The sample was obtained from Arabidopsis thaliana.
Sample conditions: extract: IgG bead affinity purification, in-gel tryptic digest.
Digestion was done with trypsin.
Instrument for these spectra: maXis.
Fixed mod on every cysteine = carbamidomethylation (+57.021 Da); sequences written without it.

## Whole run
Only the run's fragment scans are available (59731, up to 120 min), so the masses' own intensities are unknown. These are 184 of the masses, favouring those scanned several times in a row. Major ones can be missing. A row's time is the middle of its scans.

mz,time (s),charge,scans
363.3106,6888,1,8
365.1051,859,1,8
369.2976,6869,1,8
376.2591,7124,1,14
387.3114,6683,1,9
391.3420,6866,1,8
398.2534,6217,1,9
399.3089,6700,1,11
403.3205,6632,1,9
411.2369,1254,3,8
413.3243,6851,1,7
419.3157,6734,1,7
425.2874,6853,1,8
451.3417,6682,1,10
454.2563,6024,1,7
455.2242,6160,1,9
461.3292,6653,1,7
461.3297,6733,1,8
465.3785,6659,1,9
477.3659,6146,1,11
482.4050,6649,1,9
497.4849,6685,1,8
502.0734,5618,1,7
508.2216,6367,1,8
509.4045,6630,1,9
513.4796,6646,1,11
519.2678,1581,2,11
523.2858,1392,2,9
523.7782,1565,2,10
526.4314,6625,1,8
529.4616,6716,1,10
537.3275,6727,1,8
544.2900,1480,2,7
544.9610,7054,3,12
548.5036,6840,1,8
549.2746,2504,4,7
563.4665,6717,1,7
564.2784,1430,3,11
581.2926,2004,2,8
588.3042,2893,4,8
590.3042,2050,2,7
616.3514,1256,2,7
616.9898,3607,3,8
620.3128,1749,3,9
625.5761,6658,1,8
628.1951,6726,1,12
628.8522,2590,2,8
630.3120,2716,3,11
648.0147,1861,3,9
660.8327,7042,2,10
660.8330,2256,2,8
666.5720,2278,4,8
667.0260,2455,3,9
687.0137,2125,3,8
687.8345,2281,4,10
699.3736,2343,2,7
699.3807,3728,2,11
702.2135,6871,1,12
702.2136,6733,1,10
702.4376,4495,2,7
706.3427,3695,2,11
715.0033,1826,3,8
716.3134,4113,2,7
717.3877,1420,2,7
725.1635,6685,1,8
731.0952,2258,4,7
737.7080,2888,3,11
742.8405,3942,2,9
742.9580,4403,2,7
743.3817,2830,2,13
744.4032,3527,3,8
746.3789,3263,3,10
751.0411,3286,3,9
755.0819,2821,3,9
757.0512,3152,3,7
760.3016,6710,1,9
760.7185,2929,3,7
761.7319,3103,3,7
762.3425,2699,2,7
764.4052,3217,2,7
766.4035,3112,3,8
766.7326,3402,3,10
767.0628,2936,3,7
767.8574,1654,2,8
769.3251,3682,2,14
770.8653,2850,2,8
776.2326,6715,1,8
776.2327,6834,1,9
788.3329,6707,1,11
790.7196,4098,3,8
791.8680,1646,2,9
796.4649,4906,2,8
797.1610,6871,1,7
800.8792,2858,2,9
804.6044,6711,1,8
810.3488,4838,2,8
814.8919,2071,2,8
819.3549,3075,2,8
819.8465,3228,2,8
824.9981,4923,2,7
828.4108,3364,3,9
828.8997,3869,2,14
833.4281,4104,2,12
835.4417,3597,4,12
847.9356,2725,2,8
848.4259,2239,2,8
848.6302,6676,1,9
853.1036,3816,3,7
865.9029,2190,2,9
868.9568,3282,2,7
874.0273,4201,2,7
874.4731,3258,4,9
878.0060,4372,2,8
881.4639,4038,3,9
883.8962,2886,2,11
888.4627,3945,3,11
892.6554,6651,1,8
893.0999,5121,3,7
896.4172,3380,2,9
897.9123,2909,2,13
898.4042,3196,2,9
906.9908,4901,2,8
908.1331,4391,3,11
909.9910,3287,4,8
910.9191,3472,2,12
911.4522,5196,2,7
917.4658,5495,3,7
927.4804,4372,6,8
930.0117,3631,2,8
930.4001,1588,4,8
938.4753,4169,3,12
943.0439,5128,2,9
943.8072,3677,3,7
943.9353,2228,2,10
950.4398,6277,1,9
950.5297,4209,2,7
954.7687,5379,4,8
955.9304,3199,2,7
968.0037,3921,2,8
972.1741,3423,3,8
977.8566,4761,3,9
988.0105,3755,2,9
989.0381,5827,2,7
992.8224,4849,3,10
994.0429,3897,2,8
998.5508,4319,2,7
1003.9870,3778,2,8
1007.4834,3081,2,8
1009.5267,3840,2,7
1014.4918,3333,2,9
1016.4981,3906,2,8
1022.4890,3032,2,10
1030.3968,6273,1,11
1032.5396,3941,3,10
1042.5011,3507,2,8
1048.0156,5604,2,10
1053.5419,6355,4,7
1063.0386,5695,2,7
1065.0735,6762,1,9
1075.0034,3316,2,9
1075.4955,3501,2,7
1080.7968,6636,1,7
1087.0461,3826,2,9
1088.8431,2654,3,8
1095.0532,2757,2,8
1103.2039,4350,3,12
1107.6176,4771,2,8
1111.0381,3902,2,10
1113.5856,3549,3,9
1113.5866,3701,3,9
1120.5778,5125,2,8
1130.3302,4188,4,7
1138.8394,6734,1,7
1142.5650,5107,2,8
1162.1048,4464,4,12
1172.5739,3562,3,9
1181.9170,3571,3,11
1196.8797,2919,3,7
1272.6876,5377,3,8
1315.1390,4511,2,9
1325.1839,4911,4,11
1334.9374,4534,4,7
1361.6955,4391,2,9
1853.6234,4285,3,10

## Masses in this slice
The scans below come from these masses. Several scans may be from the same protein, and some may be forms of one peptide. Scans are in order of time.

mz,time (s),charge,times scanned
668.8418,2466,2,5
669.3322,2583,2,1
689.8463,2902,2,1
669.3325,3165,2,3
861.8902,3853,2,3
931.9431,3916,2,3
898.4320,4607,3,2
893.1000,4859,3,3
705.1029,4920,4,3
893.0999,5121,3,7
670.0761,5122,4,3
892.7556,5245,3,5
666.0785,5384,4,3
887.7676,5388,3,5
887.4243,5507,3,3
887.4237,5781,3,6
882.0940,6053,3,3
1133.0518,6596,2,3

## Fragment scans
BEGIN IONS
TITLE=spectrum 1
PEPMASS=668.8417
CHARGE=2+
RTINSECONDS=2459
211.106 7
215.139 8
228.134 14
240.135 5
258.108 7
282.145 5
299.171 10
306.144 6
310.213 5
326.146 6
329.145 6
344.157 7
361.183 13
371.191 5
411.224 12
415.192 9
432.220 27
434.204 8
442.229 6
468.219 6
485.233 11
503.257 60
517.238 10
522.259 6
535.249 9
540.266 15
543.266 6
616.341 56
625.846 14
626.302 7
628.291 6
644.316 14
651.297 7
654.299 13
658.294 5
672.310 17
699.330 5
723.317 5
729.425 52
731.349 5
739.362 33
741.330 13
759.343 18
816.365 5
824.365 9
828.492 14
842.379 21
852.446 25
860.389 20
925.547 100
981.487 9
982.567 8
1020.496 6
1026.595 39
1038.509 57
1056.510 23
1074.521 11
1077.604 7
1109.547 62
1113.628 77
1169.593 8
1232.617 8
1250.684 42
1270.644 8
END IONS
Match: NLAGEIAQEYTK
Estimated confidence: 99%
Annotated peaks:
- b2-NH3+, 211.106
- b2+, 228.134
- int AGE, 258.108
- b3-NH3+, 282.145
- b3+, 299.171
- int AQE, 329.145
- y6-H2O++, 361.183
- int LAGE, 371.191
- y3+, 411.224
- int EIAQ, 442.229
- b5+, 485.233
- y4-H2O+, 522.259
- y4+, 540.266
- y5-NH3+, 651.297
- y6+, 739.362
- y7+, 852.446
- y8+, 981.487
- y9-H2O+, 1020.496
- y9+, 1038.509
- y10+, 1109.547

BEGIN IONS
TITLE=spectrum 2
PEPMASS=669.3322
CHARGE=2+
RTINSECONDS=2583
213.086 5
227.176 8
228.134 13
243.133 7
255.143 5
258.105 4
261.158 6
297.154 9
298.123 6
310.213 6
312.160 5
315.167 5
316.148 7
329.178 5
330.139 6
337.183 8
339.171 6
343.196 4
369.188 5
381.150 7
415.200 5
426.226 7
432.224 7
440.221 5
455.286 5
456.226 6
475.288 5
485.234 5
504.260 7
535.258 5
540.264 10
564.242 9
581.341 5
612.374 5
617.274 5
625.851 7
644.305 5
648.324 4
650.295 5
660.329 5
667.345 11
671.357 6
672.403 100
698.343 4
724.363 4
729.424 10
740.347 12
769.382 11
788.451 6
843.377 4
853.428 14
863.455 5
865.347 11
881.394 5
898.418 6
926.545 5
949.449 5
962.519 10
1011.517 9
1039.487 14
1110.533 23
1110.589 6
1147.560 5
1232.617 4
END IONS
Against scan 1, the neutral mass is about 0.98 Da heavier. The peaks in common include scan 1's b2+, b5+ and y4+. Shifted by that mass: scan 1's y6+ to 740.347, y7+ to 853.428, y9+ to 1039.487, y10+ to 1110.533.
Match: NLAGEIAQ[+0.9840]EYTK
Estimated confidence: 80%
Annotated peaks:
- b2+, 228.134
- b4-NH3+, 339.171
- b5+, 485.234
- y4+, 540.264
- precursor-H2O++, 660.329
- y6+, 740.347
- y7+, 853.428
- y9+, 1039.487
- y10+, 1110.533

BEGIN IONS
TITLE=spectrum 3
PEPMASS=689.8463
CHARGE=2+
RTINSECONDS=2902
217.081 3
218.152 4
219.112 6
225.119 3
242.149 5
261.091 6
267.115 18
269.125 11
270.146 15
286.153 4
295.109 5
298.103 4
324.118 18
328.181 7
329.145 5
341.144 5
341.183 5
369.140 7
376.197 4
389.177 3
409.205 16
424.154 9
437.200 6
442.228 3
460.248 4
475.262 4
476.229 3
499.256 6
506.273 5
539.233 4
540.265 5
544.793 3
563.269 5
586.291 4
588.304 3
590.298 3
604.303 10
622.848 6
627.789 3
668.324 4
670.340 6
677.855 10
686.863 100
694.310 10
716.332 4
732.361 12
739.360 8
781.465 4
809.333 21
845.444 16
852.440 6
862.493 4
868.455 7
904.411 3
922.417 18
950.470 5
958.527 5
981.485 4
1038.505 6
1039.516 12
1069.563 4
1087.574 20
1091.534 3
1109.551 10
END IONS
Match: [+42.0106]-NLAGEIAQEYTK
Estimated confidence: 40%
Annotated peaks:
- a2+, 242.149
- b2+, 270.146
- b3+, 341.183
- y4+, 540.265
- y5+, 668.324
- y6+, 739.360
- y7+, 852.440
- y8+, 981.485
- y9+, 1038.505
- y10-H2O+, 1091.534
- y10+, 1109.551

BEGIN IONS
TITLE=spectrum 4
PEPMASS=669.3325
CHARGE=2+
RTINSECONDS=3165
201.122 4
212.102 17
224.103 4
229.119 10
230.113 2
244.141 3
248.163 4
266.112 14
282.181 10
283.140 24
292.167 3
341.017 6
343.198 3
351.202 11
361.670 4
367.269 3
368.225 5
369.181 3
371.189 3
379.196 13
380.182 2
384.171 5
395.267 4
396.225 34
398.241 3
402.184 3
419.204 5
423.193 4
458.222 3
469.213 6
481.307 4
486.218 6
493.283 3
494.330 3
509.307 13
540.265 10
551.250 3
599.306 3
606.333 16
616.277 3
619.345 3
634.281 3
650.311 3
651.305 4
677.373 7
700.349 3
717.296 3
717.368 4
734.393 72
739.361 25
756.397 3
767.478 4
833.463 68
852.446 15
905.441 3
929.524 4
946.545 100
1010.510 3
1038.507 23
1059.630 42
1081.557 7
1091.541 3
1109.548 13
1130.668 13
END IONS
Compared with scan 1, this peptide measures about 0.98 Da heavier. Shared peaks include scan 1's y4+, y6+, y7+, y9+ and y10+. Moved by the same mass: that scan's b2+ to 229.119, b5+ to 486.218.
Match: N[+0.9840]LAGEIAQEYTK
Estimated confidence: 95%
Annotated peaks:
- a2+, 201.122
- b2+, 229.119
- y2+, 248.163
- y6-NH3++, 361.670
- a5+, 458.222
- b5+, 486.218
- y4+, 540.265
- b6+, 599.306
- y5-H2O+, 650.311
- y5-NH3+, 651.305
- y6+, 739.361
- y7+, 852.446
- y9+, 1038.507
- y10-H2O+, 1091.541
- y10+, 1109.548

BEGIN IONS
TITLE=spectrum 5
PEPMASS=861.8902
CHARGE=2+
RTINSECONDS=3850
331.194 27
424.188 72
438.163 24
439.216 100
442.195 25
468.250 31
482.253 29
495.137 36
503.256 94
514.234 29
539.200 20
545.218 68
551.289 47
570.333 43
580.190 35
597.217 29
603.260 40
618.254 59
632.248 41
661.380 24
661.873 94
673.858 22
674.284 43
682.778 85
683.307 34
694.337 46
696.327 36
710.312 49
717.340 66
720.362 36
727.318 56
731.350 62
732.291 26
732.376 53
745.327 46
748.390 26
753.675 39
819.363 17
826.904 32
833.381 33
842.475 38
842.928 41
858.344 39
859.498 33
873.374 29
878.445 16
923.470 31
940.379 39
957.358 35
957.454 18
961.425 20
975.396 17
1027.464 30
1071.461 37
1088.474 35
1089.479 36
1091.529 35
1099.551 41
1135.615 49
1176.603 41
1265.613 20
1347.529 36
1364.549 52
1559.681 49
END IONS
Match: QSEEASIDDLM[+15.9949]ELVQ
Estimated confidence: 80%
Annotated peaks:
- int LM[+15.9949]EL, 503.256
- b5+, 545.218
- b6+, 632.248
- a7+, 717.340
- b7-H2O+, 727.318
- b7+, 745.327
- y6+, 748.390
- y8-NH3+, 961.425
- b9+, 975.396
- b10-NH3+, 1071.461
- b10+, 1088.474
- b10+ M+1, 1089.479
- y9+, 1091.529
- b12-NH3+, 1347.529
- b12+, 1364.549
- b14-NH3+, 1559.681

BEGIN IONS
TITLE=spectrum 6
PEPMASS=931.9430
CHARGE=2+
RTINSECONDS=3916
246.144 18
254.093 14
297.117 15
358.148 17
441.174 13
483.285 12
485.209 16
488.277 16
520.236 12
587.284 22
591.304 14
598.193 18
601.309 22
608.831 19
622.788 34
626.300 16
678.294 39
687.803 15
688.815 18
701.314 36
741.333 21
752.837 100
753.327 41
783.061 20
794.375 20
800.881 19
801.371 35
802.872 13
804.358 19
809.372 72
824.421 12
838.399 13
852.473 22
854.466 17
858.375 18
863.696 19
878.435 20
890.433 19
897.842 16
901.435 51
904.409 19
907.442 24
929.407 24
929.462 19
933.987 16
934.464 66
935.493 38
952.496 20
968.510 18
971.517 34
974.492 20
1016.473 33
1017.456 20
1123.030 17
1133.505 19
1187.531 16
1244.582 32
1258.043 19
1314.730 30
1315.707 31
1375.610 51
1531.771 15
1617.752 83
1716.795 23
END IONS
Match: RQSEEASIDDLMELVQ
Estimated confidence: 99%
Annotated peaks:
- y2+, 246.144
- y4+, 488.277
- y5-H2O+, 601.309
- b11++, 622.788
- b6+, 701.314
- b13++, 752.837
- b14++, 809.372
- b8+, 901.435
- b9+, 1016.473
- b11+, 1244.582
- b12+, 1375.610
- b14+, 1617.752
- b15+, 1716.795

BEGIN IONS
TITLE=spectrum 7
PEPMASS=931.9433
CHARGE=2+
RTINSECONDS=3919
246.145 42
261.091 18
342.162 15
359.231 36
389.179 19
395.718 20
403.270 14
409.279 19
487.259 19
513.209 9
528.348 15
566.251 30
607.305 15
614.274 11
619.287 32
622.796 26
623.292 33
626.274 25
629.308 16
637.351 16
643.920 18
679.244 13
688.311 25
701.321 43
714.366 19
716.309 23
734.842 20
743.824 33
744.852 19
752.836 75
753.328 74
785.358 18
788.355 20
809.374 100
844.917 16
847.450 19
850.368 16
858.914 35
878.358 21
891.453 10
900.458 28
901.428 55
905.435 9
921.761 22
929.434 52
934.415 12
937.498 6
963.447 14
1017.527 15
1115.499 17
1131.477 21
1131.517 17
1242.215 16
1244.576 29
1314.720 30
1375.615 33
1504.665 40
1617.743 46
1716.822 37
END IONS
Same precursor as scan 6 and at about the same time. The peaks in common include scan 6's b11+, b11++, b12+, b13++, b14+, b14++, b15+ and y2+.
Match: RQSEEASIDDLMELVQ
Estimated confidence: 99%
Annotated peaks:
- y2+, 246.145
- int ME, 261.091
- y3+, 359.231
- int LMEL, 487.259
- b10++, 566.251
- b11-NH3++, 614.274
- b11++, 622.796
- b12++, 688.311
- b6+, 701.321
- b13-H2O++, 743.824
- b13++, 752.836
- b7+, 788.355
- b14++, 809.374
- b15++, 858.914
- b8+, 901.428
- b10+, 1131.477
- b11+, 1244.576
- b12+, 1375.615
- b13+, 1504.665
- b14+, 1617.743
- b15+, 1716.822

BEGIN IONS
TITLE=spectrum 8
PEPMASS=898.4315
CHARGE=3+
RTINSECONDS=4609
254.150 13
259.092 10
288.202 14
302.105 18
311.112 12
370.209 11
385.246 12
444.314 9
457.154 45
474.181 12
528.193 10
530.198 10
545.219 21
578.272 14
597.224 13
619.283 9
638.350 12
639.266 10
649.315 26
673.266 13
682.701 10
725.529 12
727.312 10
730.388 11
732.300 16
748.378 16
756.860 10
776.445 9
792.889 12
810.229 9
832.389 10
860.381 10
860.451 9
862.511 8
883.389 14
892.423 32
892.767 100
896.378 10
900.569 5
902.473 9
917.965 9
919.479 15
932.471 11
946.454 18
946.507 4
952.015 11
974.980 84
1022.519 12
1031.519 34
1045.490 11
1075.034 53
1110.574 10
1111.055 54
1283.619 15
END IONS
Match: QSEEASIDDLM[+15.9949]ELVQQIVAFHM[+15.9949]K
Estimated confidence: 90%
Annotated peaks:
- int EE, 259.092
- int QQI, 370.209
- b4-NH3+, 457.154
- b4+, 474.181
- b5-NH3+, 528.193
- b5+, 545.219
- y4+, 578.272
- y5+, 649.315
- b7-H2O+, 727.312
- y6+, 748.378
- precursor-H2O+++, 892.423
- precursor-NH3+++, 892.767
- y16++, 974.980
- y17-H2O++, 1022.519
- y17++, 1031.519
- y18++, 1075.034

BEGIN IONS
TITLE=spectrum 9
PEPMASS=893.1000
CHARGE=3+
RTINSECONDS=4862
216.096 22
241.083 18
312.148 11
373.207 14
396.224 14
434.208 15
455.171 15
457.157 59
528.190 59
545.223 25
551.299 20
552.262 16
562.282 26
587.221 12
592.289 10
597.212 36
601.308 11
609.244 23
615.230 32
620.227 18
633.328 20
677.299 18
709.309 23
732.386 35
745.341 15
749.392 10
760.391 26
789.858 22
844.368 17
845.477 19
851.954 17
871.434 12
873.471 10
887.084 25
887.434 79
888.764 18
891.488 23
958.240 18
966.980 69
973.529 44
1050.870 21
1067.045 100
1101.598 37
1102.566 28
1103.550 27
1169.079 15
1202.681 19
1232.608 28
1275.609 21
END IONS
Compared with scan 8, the neutral mass is about 15.99 Da lighter. Shared peaks include scan 8's b5+. Moved by the same mass, divided by the ion's charge: that scan's y4+ to 562.282, y5+ to 633.328, y6+ to 732.386, y16++ to 966.980, y18++ to 1067.045.
Match: QSEEASIDDLM[+15.9949]ELVQQIVAFHMK
Estimated confidence: 99%
Annotated peaks:
- b2+, 216.096
- b4-NH3+, 457.157
- b5-NH3+, 528.190
- b5+, 545.223
- y9++, 551.299
- y4+, 562.282
- b6-NH3+, 615.230
- y5+, 633.328
- y6+, 732.386
- b7+, 745.341
- y7+, 845.477
- y14++, 851.954
- precursor-H2O+++, 887.084
- precursor-NH3+++, 887.434
- y16++, 966.980
- y8+, 973.529
- y18++, 1067.045
- y9+, 1101.598
- y19++, 1102.566

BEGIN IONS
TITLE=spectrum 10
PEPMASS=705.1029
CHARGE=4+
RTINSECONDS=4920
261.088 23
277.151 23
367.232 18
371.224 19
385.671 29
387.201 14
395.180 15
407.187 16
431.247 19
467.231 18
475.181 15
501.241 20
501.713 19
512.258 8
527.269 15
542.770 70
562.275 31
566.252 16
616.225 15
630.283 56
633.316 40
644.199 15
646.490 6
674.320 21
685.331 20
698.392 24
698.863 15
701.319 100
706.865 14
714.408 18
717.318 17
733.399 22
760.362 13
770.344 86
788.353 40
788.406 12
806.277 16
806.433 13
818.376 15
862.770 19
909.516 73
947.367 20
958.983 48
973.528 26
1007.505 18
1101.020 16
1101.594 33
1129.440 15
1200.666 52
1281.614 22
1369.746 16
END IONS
Relative to scan 7, the neutral mass is about 954.51 Da heavier. Recurring here: scan 7's b6+, b7+ and b10++. Shifted by that mass: scan 7's y2+ to 1200.666 (y10+ here).
Match: RQSEEASIDDLMELVQQIVAFHMK
Estimated confidence: 90%
Annotated peaks:
- int ME, 261.088
- b7-H2O++, 385.671
- b4+, 501.241
- y4+, 562.275
- b10++, 566.252
- b5+, 630.283
- y5+, 633.316
- b6+, 701.319
- a7+, 760.362
- b7-H2O+, 770.344
- b7+, 788.353
- y16++, 958.983
- y8+, 973.528
- y9+, 1101.594
- y10+, 1200.666

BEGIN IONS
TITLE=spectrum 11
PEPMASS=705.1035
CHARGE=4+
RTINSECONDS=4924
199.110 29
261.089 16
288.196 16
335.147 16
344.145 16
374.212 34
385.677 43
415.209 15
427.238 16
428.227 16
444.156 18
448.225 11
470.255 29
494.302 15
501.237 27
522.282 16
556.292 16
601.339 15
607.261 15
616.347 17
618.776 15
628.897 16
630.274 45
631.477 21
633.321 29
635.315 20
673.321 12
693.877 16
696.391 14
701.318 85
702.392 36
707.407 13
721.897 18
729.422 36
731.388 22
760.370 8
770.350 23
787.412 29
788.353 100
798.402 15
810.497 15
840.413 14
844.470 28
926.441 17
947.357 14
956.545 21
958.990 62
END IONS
Same precursor as scan 10 and at about the same time. The peaks in common include scan 10's b4+, b5+, b6+, b7+, y5+ and y16++.
Match: RQSEEASIDDLMELVQQIVAFHMK
Estimated confidence: 90%
Annotated peaks:
- int ME, 261.089
- int IDD, 344.145
- b7-H2O++, 385.677
- y3+, 415.209
- b4+, 501.237
- b5+, 630.274
- y5+, 633.321
- a6+, 673.321
- b6+, 701.318
- y12++, 721.897
- b7-H2O+, 770.350
- y13++, 787.412
- b7+, 788.353
- y16++, 958.990

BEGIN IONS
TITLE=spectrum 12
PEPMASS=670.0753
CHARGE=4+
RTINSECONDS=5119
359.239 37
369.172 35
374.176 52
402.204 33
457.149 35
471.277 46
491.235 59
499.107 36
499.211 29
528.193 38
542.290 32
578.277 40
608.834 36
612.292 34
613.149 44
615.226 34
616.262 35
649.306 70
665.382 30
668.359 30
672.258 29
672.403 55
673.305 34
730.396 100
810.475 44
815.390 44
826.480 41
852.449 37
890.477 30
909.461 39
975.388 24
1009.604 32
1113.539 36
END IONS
Match: QSEEASIDDLMELVQQIVAFHM[+15.9949]K
Estimated confidence: 90%
Annotated peaks:
- int LME, 374.176
- b4-NH3+, 457.149
- b5-NH3+, 528.193
- y4+, 578.277
- y10++, 608.834
- b6-NH3+, 615.226
- y5+, 649.306
- y11++, 665.382
- y15++, 909.461
- b9+, 975.388

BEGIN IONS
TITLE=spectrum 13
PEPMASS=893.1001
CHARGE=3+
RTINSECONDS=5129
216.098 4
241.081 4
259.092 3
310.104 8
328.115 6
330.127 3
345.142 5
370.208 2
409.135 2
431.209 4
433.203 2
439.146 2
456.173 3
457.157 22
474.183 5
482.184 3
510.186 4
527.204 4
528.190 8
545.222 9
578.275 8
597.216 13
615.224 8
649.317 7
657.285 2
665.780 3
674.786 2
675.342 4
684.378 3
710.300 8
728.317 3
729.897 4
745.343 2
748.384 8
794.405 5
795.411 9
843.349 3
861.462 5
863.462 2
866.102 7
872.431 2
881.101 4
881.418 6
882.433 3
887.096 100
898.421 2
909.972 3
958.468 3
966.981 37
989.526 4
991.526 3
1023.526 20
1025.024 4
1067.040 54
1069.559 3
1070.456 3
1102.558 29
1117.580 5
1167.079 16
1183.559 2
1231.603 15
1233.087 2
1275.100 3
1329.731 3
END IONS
The same precursor as scan 9, but 4 min later. A modification may sit on another residue here, which would move the fragments between the two sites. Shared peaks include scan 9's b2+, b5+, b7+, y16++, y18++ and y19++.
Match: QSEEASIDDLMELVQQIVAFHM[+15.9949]K
Estimated confidence: 99%
Annotated peaks:
- b2+, 216.098
- int EE-H2O, 241.081
- int EE, 259.092
- b3-NH3+, 328.115
- int EEA, 330.127
- b3+, 345.142
- int QQI, 370.208
- y3+, 431.209
- b4-H2O+, 456.173
- b4-NH3+, 457.157
- b4+, 474.183
- b5-H2O+, 527.204
- b5-NH3+, 528.190
- b5+, 545.222
- y4+, 578.275
- b6-NH3+, 615.224
- y5+, 649.317
- b7-NH3+, 728.317
- y12++, 729.897
- b7+, 745.343
- y6+, 748.384
- y13++, 795.411
- b8-NH3+, 843.349
- y7+, 861.462
- precursor-H2O+++, 887.096
- y16-NH3++, 958.468
- y16++, 966.981
- y8+, 989.526
- y17-CH4SO++, 991.526
- y17++, 1023.526
- y18++, 1067.040
- b10-H2O+, 1070.456
- y19++, 1102.558
- y9+, 1117.580
- y20++, 1167.079
- b21-H2O++, 1183.559
- y21++, 1231.603
- y22++, 1275.100
- y11+, 1329.731

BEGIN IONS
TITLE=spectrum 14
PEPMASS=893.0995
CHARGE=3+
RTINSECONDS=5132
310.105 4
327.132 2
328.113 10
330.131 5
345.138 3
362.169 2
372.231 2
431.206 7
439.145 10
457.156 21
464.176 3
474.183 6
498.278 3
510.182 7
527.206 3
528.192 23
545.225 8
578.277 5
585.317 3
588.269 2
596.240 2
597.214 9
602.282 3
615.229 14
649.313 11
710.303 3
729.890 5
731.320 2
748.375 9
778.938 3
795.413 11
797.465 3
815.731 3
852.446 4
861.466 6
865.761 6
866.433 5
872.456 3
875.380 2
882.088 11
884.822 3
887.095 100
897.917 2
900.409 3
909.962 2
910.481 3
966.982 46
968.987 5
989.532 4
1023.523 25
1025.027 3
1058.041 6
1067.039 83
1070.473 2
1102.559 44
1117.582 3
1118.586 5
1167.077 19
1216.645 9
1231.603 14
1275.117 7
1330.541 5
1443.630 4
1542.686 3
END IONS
The same precursor as scan 9, but 5 min later. A modification may sit on another residue here, which would move the fragments between the two sites. The peaks in common include that scan's b5+, y16++, y18++ and y19++.
Match: QSEEASIDDLMELVQQIVAFHM[+15.9949]K
Estimated confidence: 99%
Annotated peaks:
- b3-H2O+, 327.132
- b3-NH3+, 328.113
- int EEA, 330.131
- b3+, 345.138
- y3+, 431.206
- b4-NH3+, 457.156
- b4+, 474.183
- b5-H2O+, 527.206
- b5-NH3+, 528.192
- b5+, 545.225
- y4+, 578.277
- y5-CH4SO+, 585.317
- b6-NH3+, 615.229
- y5+, 649.313
- y12++, 729.890
- y6+, 748.375
- y13++, 795.413
- y7-CH4SO+, 797.465
- y7+, 861.466
- precursor-H2O+++, 887.095
- y16++, 966.982
- y8+, 989.532
- y17++, 1023.523
- y18-H2O++, 1058.041
- y18++, 1067.039
- b10-H2O+, 1070.473
- y19++, 1102.559
- y9+, 1117.582
- y9+ M+1, 1118.586
- y20++, 1167.077
- y10+, 1216.645
- y21++, 1231.603
- y22++, 1275.117
- b12-H2O+, 1330.541
- b13-H2O+, 1443.630
- b14-H2O+, 1542.686

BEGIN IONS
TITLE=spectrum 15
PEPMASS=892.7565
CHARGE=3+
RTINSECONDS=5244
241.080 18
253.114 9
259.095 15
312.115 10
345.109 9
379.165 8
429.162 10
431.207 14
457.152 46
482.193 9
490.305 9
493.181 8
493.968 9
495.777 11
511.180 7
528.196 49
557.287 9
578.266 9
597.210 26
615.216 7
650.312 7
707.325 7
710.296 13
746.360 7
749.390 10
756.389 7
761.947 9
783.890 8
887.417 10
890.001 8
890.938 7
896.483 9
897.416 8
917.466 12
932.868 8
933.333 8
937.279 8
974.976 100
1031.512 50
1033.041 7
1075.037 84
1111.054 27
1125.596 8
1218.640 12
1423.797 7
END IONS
Relative to scan 8, this peptide measures about 17.03 Da lighter. Recurring here: scan 8's y4+, y16++, y17++ and y18++. Moved by the same mass: scan 8's b4+ to 457.152, b5+ to 528.196.
Match: [-17.0265]-QSEEASIDDLM[+15.9949]ELVQQIVAFHM[+15.9949]K
Estimated confidence: 90%
Annotated peaks:
- a4+, 429.162
- y3+, 431.207
- b4+, 457.152
- b5+, 528.196
- y4+, 578.266
- b6-H2O+, 597.210
- b6+, 615.216
- b7-H2O+, 710.296
- y15++, 917.466
- y16++, 974.976
- y17++, 1031.512
- y18++, 1075.037

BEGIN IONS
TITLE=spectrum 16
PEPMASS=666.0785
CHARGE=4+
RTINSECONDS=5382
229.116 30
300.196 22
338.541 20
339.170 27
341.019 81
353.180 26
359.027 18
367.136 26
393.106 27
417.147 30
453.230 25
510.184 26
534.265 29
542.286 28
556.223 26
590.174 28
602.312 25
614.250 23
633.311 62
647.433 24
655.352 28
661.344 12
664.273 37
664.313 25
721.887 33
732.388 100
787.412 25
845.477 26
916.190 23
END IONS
Relative to scan 14, this peptide measures about 15.99 Da lighter. Moved by the same mass, divided by the ion's charge: scan 14's y5+ to 633.311, y6+ to 732.388, y7+ to 845.477, y12++ to 721.887, y13++ to 787.412.
Match: QSEEASIDDLMELVQQIVAFHMK
Estimated confidence: 60%
Annotated peaks:
- b6-H2O+, 614.250
- y5+, 633.311
- y12++, 721.887
- y6+, 732.388
- y13++, 787.412
- y7+, 845.477

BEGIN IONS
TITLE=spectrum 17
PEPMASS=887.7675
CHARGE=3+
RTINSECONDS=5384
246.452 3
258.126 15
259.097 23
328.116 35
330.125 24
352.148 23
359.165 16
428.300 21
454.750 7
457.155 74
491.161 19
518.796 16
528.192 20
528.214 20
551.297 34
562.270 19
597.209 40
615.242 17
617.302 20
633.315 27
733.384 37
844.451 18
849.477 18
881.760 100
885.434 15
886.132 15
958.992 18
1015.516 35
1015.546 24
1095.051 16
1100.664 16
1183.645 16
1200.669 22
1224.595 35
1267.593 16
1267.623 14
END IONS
Relative to scan 14, the neutral mass is about 16.00 Da lighter. Shifted by that mass, divided by the ion's charge: scan 14's y4+ to 562.270, y5+ to 633.315, y10+ to 1200.669, y16++ to 958.992, y17++ to 1015.516.
Match: QSEEASIDDLMELVQQIVAFHMK
Estimated confidence: 90%
Annotated peaks:
- b3-NH3+, 328.116
- b4-NH3+, 457.155
- b5-NH3+, 528.192
- y9++, 551.297
- y4+, 562.270
- y5+, 633.315
- precursor-H2O+++, 881.760
- y16++, 958.992
- y17++, 1015.516
- y10-NH3+, 1183.645
- y10+, 1200.669

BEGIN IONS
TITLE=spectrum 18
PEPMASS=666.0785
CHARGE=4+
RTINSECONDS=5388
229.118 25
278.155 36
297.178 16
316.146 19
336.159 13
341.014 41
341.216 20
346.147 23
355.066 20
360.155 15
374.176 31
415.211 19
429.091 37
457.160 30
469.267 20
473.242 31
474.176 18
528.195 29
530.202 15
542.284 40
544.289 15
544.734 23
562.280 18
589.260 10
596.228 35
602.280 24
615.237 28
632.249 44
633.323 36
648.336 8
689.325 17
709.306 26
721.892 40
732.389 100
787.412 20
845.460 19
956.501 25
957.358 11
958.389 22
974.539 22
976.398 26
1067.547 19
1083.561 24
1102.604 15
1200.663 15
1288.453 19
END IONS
Same neutral mass as scan 17, in a different charge state and at about the same time. The peaks in common include scan 17's y4+, y5+ and y10+.
Match: QSEEASIDDLMELVQQIVAFHMK
Estimated confidence: 99%
Annotated peaks:
- int ID, 229.118
- y2+, 278.155
- int LVQ, 341.216
- int DLM, 360.155
- int LME, 374.176
- y3+, 415.211
- b4-NH3+, 457.160
- int MELV, 473.242
- b4+, 474.176
- b5-NH3+, 528.195
- y4+, 562.280
- b6-NH3+, 615.237
- b6+, 632.249
- y5+, 633.323
- y12++, 721.892
- y6+, 732.389
- y13++, 787.412
- y7+, 845.460
- y8-NH3+, 956.501
- y10+, 1200.663

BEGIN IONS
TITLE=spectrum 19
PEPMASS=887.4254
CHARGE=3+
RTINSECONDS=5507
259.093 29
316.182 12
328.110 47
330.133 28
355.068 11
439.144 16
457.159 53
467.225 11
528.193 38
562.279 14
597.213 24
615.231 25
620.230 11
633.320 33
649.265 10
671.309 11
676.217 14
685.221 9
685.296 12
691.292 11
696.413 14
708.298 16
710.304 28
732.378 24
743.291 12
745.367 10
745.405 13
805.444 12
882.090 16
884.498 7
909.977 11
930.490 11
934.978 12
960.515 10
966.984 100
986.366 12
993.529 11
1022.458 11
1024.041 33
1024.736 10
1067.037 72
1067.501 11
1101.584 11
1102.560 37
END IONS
Relative to scan 15, the neutral mass is about 15.99 Da lighter. The peaks in common include scan 15's b4+, b5+ and b6+. Shifted by that mass, divided by the ion's charge: that scan's y4+ to 562.279, y16++ to 966.984, y18++ to 1067.037.
Match: [-17.0265]-QSEEASIDDLM[+15.9949]ELVQQIVAFHMK
Estimated confidence: 90%
Annotated peaks:
- int EE, 259.093
- b3+, 328.110
- b4-H2O+, 439.144
- b4+, 457.159
- b5+, 528.193
- y4+, 562.279
- b6-H2O+, 597.213
- b6+, 615.231
- y5+, 633.320
- b7-H2O+, 710.304
- y6+, 732.378
- y16-CH4SO++, 934.978
- y16++, 966.984
- y18++, 1067.037
- y9+, 1101.584
- y19++, 1102.560

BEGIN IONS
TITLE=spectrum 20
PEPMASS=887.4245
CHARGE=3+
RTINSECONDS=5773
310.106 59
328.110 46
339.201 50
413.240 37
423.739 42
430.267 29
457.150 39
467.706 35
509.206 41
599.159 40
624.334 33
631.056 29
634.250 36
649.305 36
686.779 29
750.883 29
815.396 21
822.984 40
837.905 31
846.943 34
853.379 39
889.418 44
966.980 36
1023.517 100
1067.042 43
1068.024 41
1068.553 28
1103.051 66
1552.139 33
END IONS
The same precursor as scan 19, but 4 min later. A modification may sit on another residue here, which would move the fragments between the two sites. Shared peaks include that scan's b3+, b4+, y16++ and y18++.
Match: [-17.0265]-QSEEASIDDLMELVQQIVAFHM[+15.9949]K
Estimated confidence: 85%
Annotated peaks:
- b3-H2O+, 310.106
- b3+, 328.110
- b4+, 457.150
- y5+, 649.305
- y16++, 966.980
- y17++, 1023.517
- y18++, 1067.042

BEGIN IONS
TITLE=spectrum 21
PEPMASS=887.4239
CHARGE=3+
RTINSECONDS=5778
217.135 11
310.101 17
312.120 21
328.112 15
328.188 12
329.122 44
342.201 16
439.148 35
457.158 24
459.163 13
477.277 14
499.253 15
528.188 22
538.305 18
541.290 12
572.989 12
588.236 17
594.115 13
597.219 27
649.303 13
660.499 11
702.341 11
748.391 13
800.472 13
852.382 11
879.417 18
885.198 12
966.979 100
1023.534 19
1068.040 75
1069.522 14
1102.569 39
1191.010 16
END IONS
Same precursor as scan 20 and at about the same time. Recurring here: that scan's b3+, b4+, y5+, y16++ and y17++.
Match: [-17.0265]-QSEEASIDDLMELVQQIVAFHM[+15.9949]K
Estimated confidence: 90%
Annotated peaks:
- b3-H2O+, 310.101
- b3+, 328.112
- int ELV, 342.201
- b4-H2O+, 439.148
- b4+, 457.158
- b5+, 528.188
- b6-H2O+, 597.219
- y5+, 649.303
- y6+, 748.391
- y16++, 966.979
- y17++, 1023.534
- y19++, 1102.569

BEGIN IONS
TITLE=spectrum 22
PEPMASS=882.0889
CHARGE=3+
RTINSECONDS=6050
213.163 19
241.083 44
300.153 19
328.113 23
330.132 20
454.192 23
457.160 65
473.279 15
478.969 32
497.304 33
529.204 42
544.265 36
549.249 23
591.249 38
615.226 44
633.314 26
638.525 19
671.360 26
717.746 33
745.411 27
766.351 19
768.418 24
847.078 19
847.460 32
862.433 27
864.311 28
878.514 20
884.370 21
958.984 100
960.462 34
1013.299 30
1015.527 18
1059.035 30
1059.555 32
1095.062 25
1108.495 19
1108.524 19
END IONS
Against scan 21, the neutral mass is about 16.01 Da lighter. The peaks in common include scan 21's b3+ and b4+. Shifted by that mass, divided by the ion's charge: that scan's y16++ to 958.984, y17++ to 1015.527.
Match: [-17.0265]-QSEEASIDDLMELVQQIVAFHMK
Estimated confidence: 90%
Annotated peaks:
- b3+, 328.113
- int EEA, 330.132
- b4+, 457.160
- b6+, 615.226
- y5+, 633.314
- y16++, 958.984
- y17++, 1015.527
- y18++, 1059.035

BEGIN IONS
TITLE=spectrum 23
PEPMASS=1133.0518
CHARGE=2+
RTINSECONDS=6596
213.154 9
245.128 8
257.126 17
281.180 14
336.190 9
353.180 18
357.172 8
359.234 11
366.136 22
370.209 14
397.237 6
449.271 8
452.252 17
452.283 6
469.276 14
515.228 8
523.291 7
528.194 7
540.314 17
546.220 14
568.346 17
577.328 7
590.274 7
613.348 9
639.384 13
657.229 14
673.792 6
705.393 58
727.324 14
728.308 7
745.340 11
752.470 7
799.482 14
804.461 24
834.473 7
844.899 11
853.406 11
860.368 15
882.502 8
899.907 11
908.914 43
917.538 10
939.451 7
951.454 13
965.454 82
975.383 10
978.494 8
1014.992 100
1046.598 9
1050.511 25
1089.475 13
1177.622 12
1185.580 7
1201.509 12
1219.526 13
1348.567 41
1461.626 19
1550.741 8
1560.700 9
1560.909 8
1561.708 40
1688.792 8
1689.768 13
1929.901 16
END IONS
Compared with scan 18, this peptide measures about 396.20 Da lighter. Moved by the same mass: that scan's y6+ to 336.190 (y3+ here), y7+ to 449.271 (y4+ here), y10+ to 804.461 (y7+ here).
Match: QSEEASIDDLMELVQQIVAF
Estimated confidence: 99%
Annotated peaks:
- y3+, 336.190
- int QQI, 370.209
- y4+, 449.271
- int LVQQ, 469.276
- b5-NH3+, 528.194
- y5+, 577.328
- y6+, 705.393
- b7-H2O+, 727.324
- b7-NH3+, 728.308
- b7+, 745.340
- y7+, 804.461
- b8+, 860.368
- y8+, 917.538
- b9+, 975.383
- y9+, 1046.598
- y10+, 1177.622
- b11-H2O+, 1201.509
- b11+, 1219.526
- b12+, 1348.567
- b13+, 1461.626
- b14+, 1560.700
- b15+, 1688.792
- b17+, 1929.901

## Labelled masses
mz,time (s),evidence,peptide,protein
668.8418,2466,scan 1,NLAGEIAQEYTK,RPN1A
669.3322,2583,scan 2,NLAGEIAQ[+0.9840]EYTK (uncertain),"RPN1A, if the peptide is right"
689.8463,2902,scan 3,[+42.0106]-NLAGEIAQEYTK (only a guess),"RPN1A, if the peptide is right"
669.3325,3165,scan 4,N[+0.9840]LAGEIAQEYTK,RPN1A
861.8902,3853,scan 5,QSEEASIDDLM[+15.9949]ELVQ (uncertain),"RPN1A, if the peptide is right"
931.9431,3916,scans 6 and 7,RQSEEASIDDLMELVQ,RPN1A
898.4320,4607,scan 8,QSEEASIDDLM[+15.9949]ELVQQIVAFHM[+15.9949]K,RPN1A
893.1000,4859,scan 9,QSEEASIDDLM[+15.9949]ELVQQIVAFHMK,RPN1A
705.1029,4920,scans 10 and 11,RQSEEASIDDLMELVQQIVAFHMK,RPN1A
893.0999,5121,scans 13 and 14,QSEEASIDDLMELVQQIVAFHM[+15.9949]K,RPN1A
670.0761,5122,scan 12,QSEEASIDDLMELVQQIVAFHM[+15.9949]K,RPN1A
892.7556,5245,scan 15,[-17.0265]-QSEEASIDDLM[+15.9949]ELVQQIVAFHM[+15.9949]K,RPN1A
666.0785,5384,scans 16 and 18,QSEEASIDDLMELVQQIVAFHMK,RPN1A
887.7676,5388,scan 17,QSEEASIDDLMELVQQIVAFHMK,RPN1A
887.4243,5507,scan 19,[-17.0265]-QSEEASIDDLM[+15.9949]ELVQQIVAFHMK,RPN1A
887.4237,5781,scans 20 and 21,[-17.0265]-QSEEASIDDLMELVQQIVAFHM[+15.9949]K,RPN1A
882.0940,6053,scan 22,[-17.0265]-QSEEASIDDLMELVQQIVAFHMK,RPN1A
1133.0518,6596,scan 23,QSEEASIDDLMELVQQIVAF,RPN1A

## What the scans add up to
- Scans 1, 4, 6, 7, 8, 9, 10, 11, 12, 13, 14, 15, 17, 18, 19, 20, 21, 22 and 23: 5 peptides of 26S proteasome non-ATPase regulatory subunit 2 homolog A (RPN1A, Q9SIV2). These scans cover residues 157-192 of its 891 residues. Scans 2, 3, 5 and 16 may belong here too.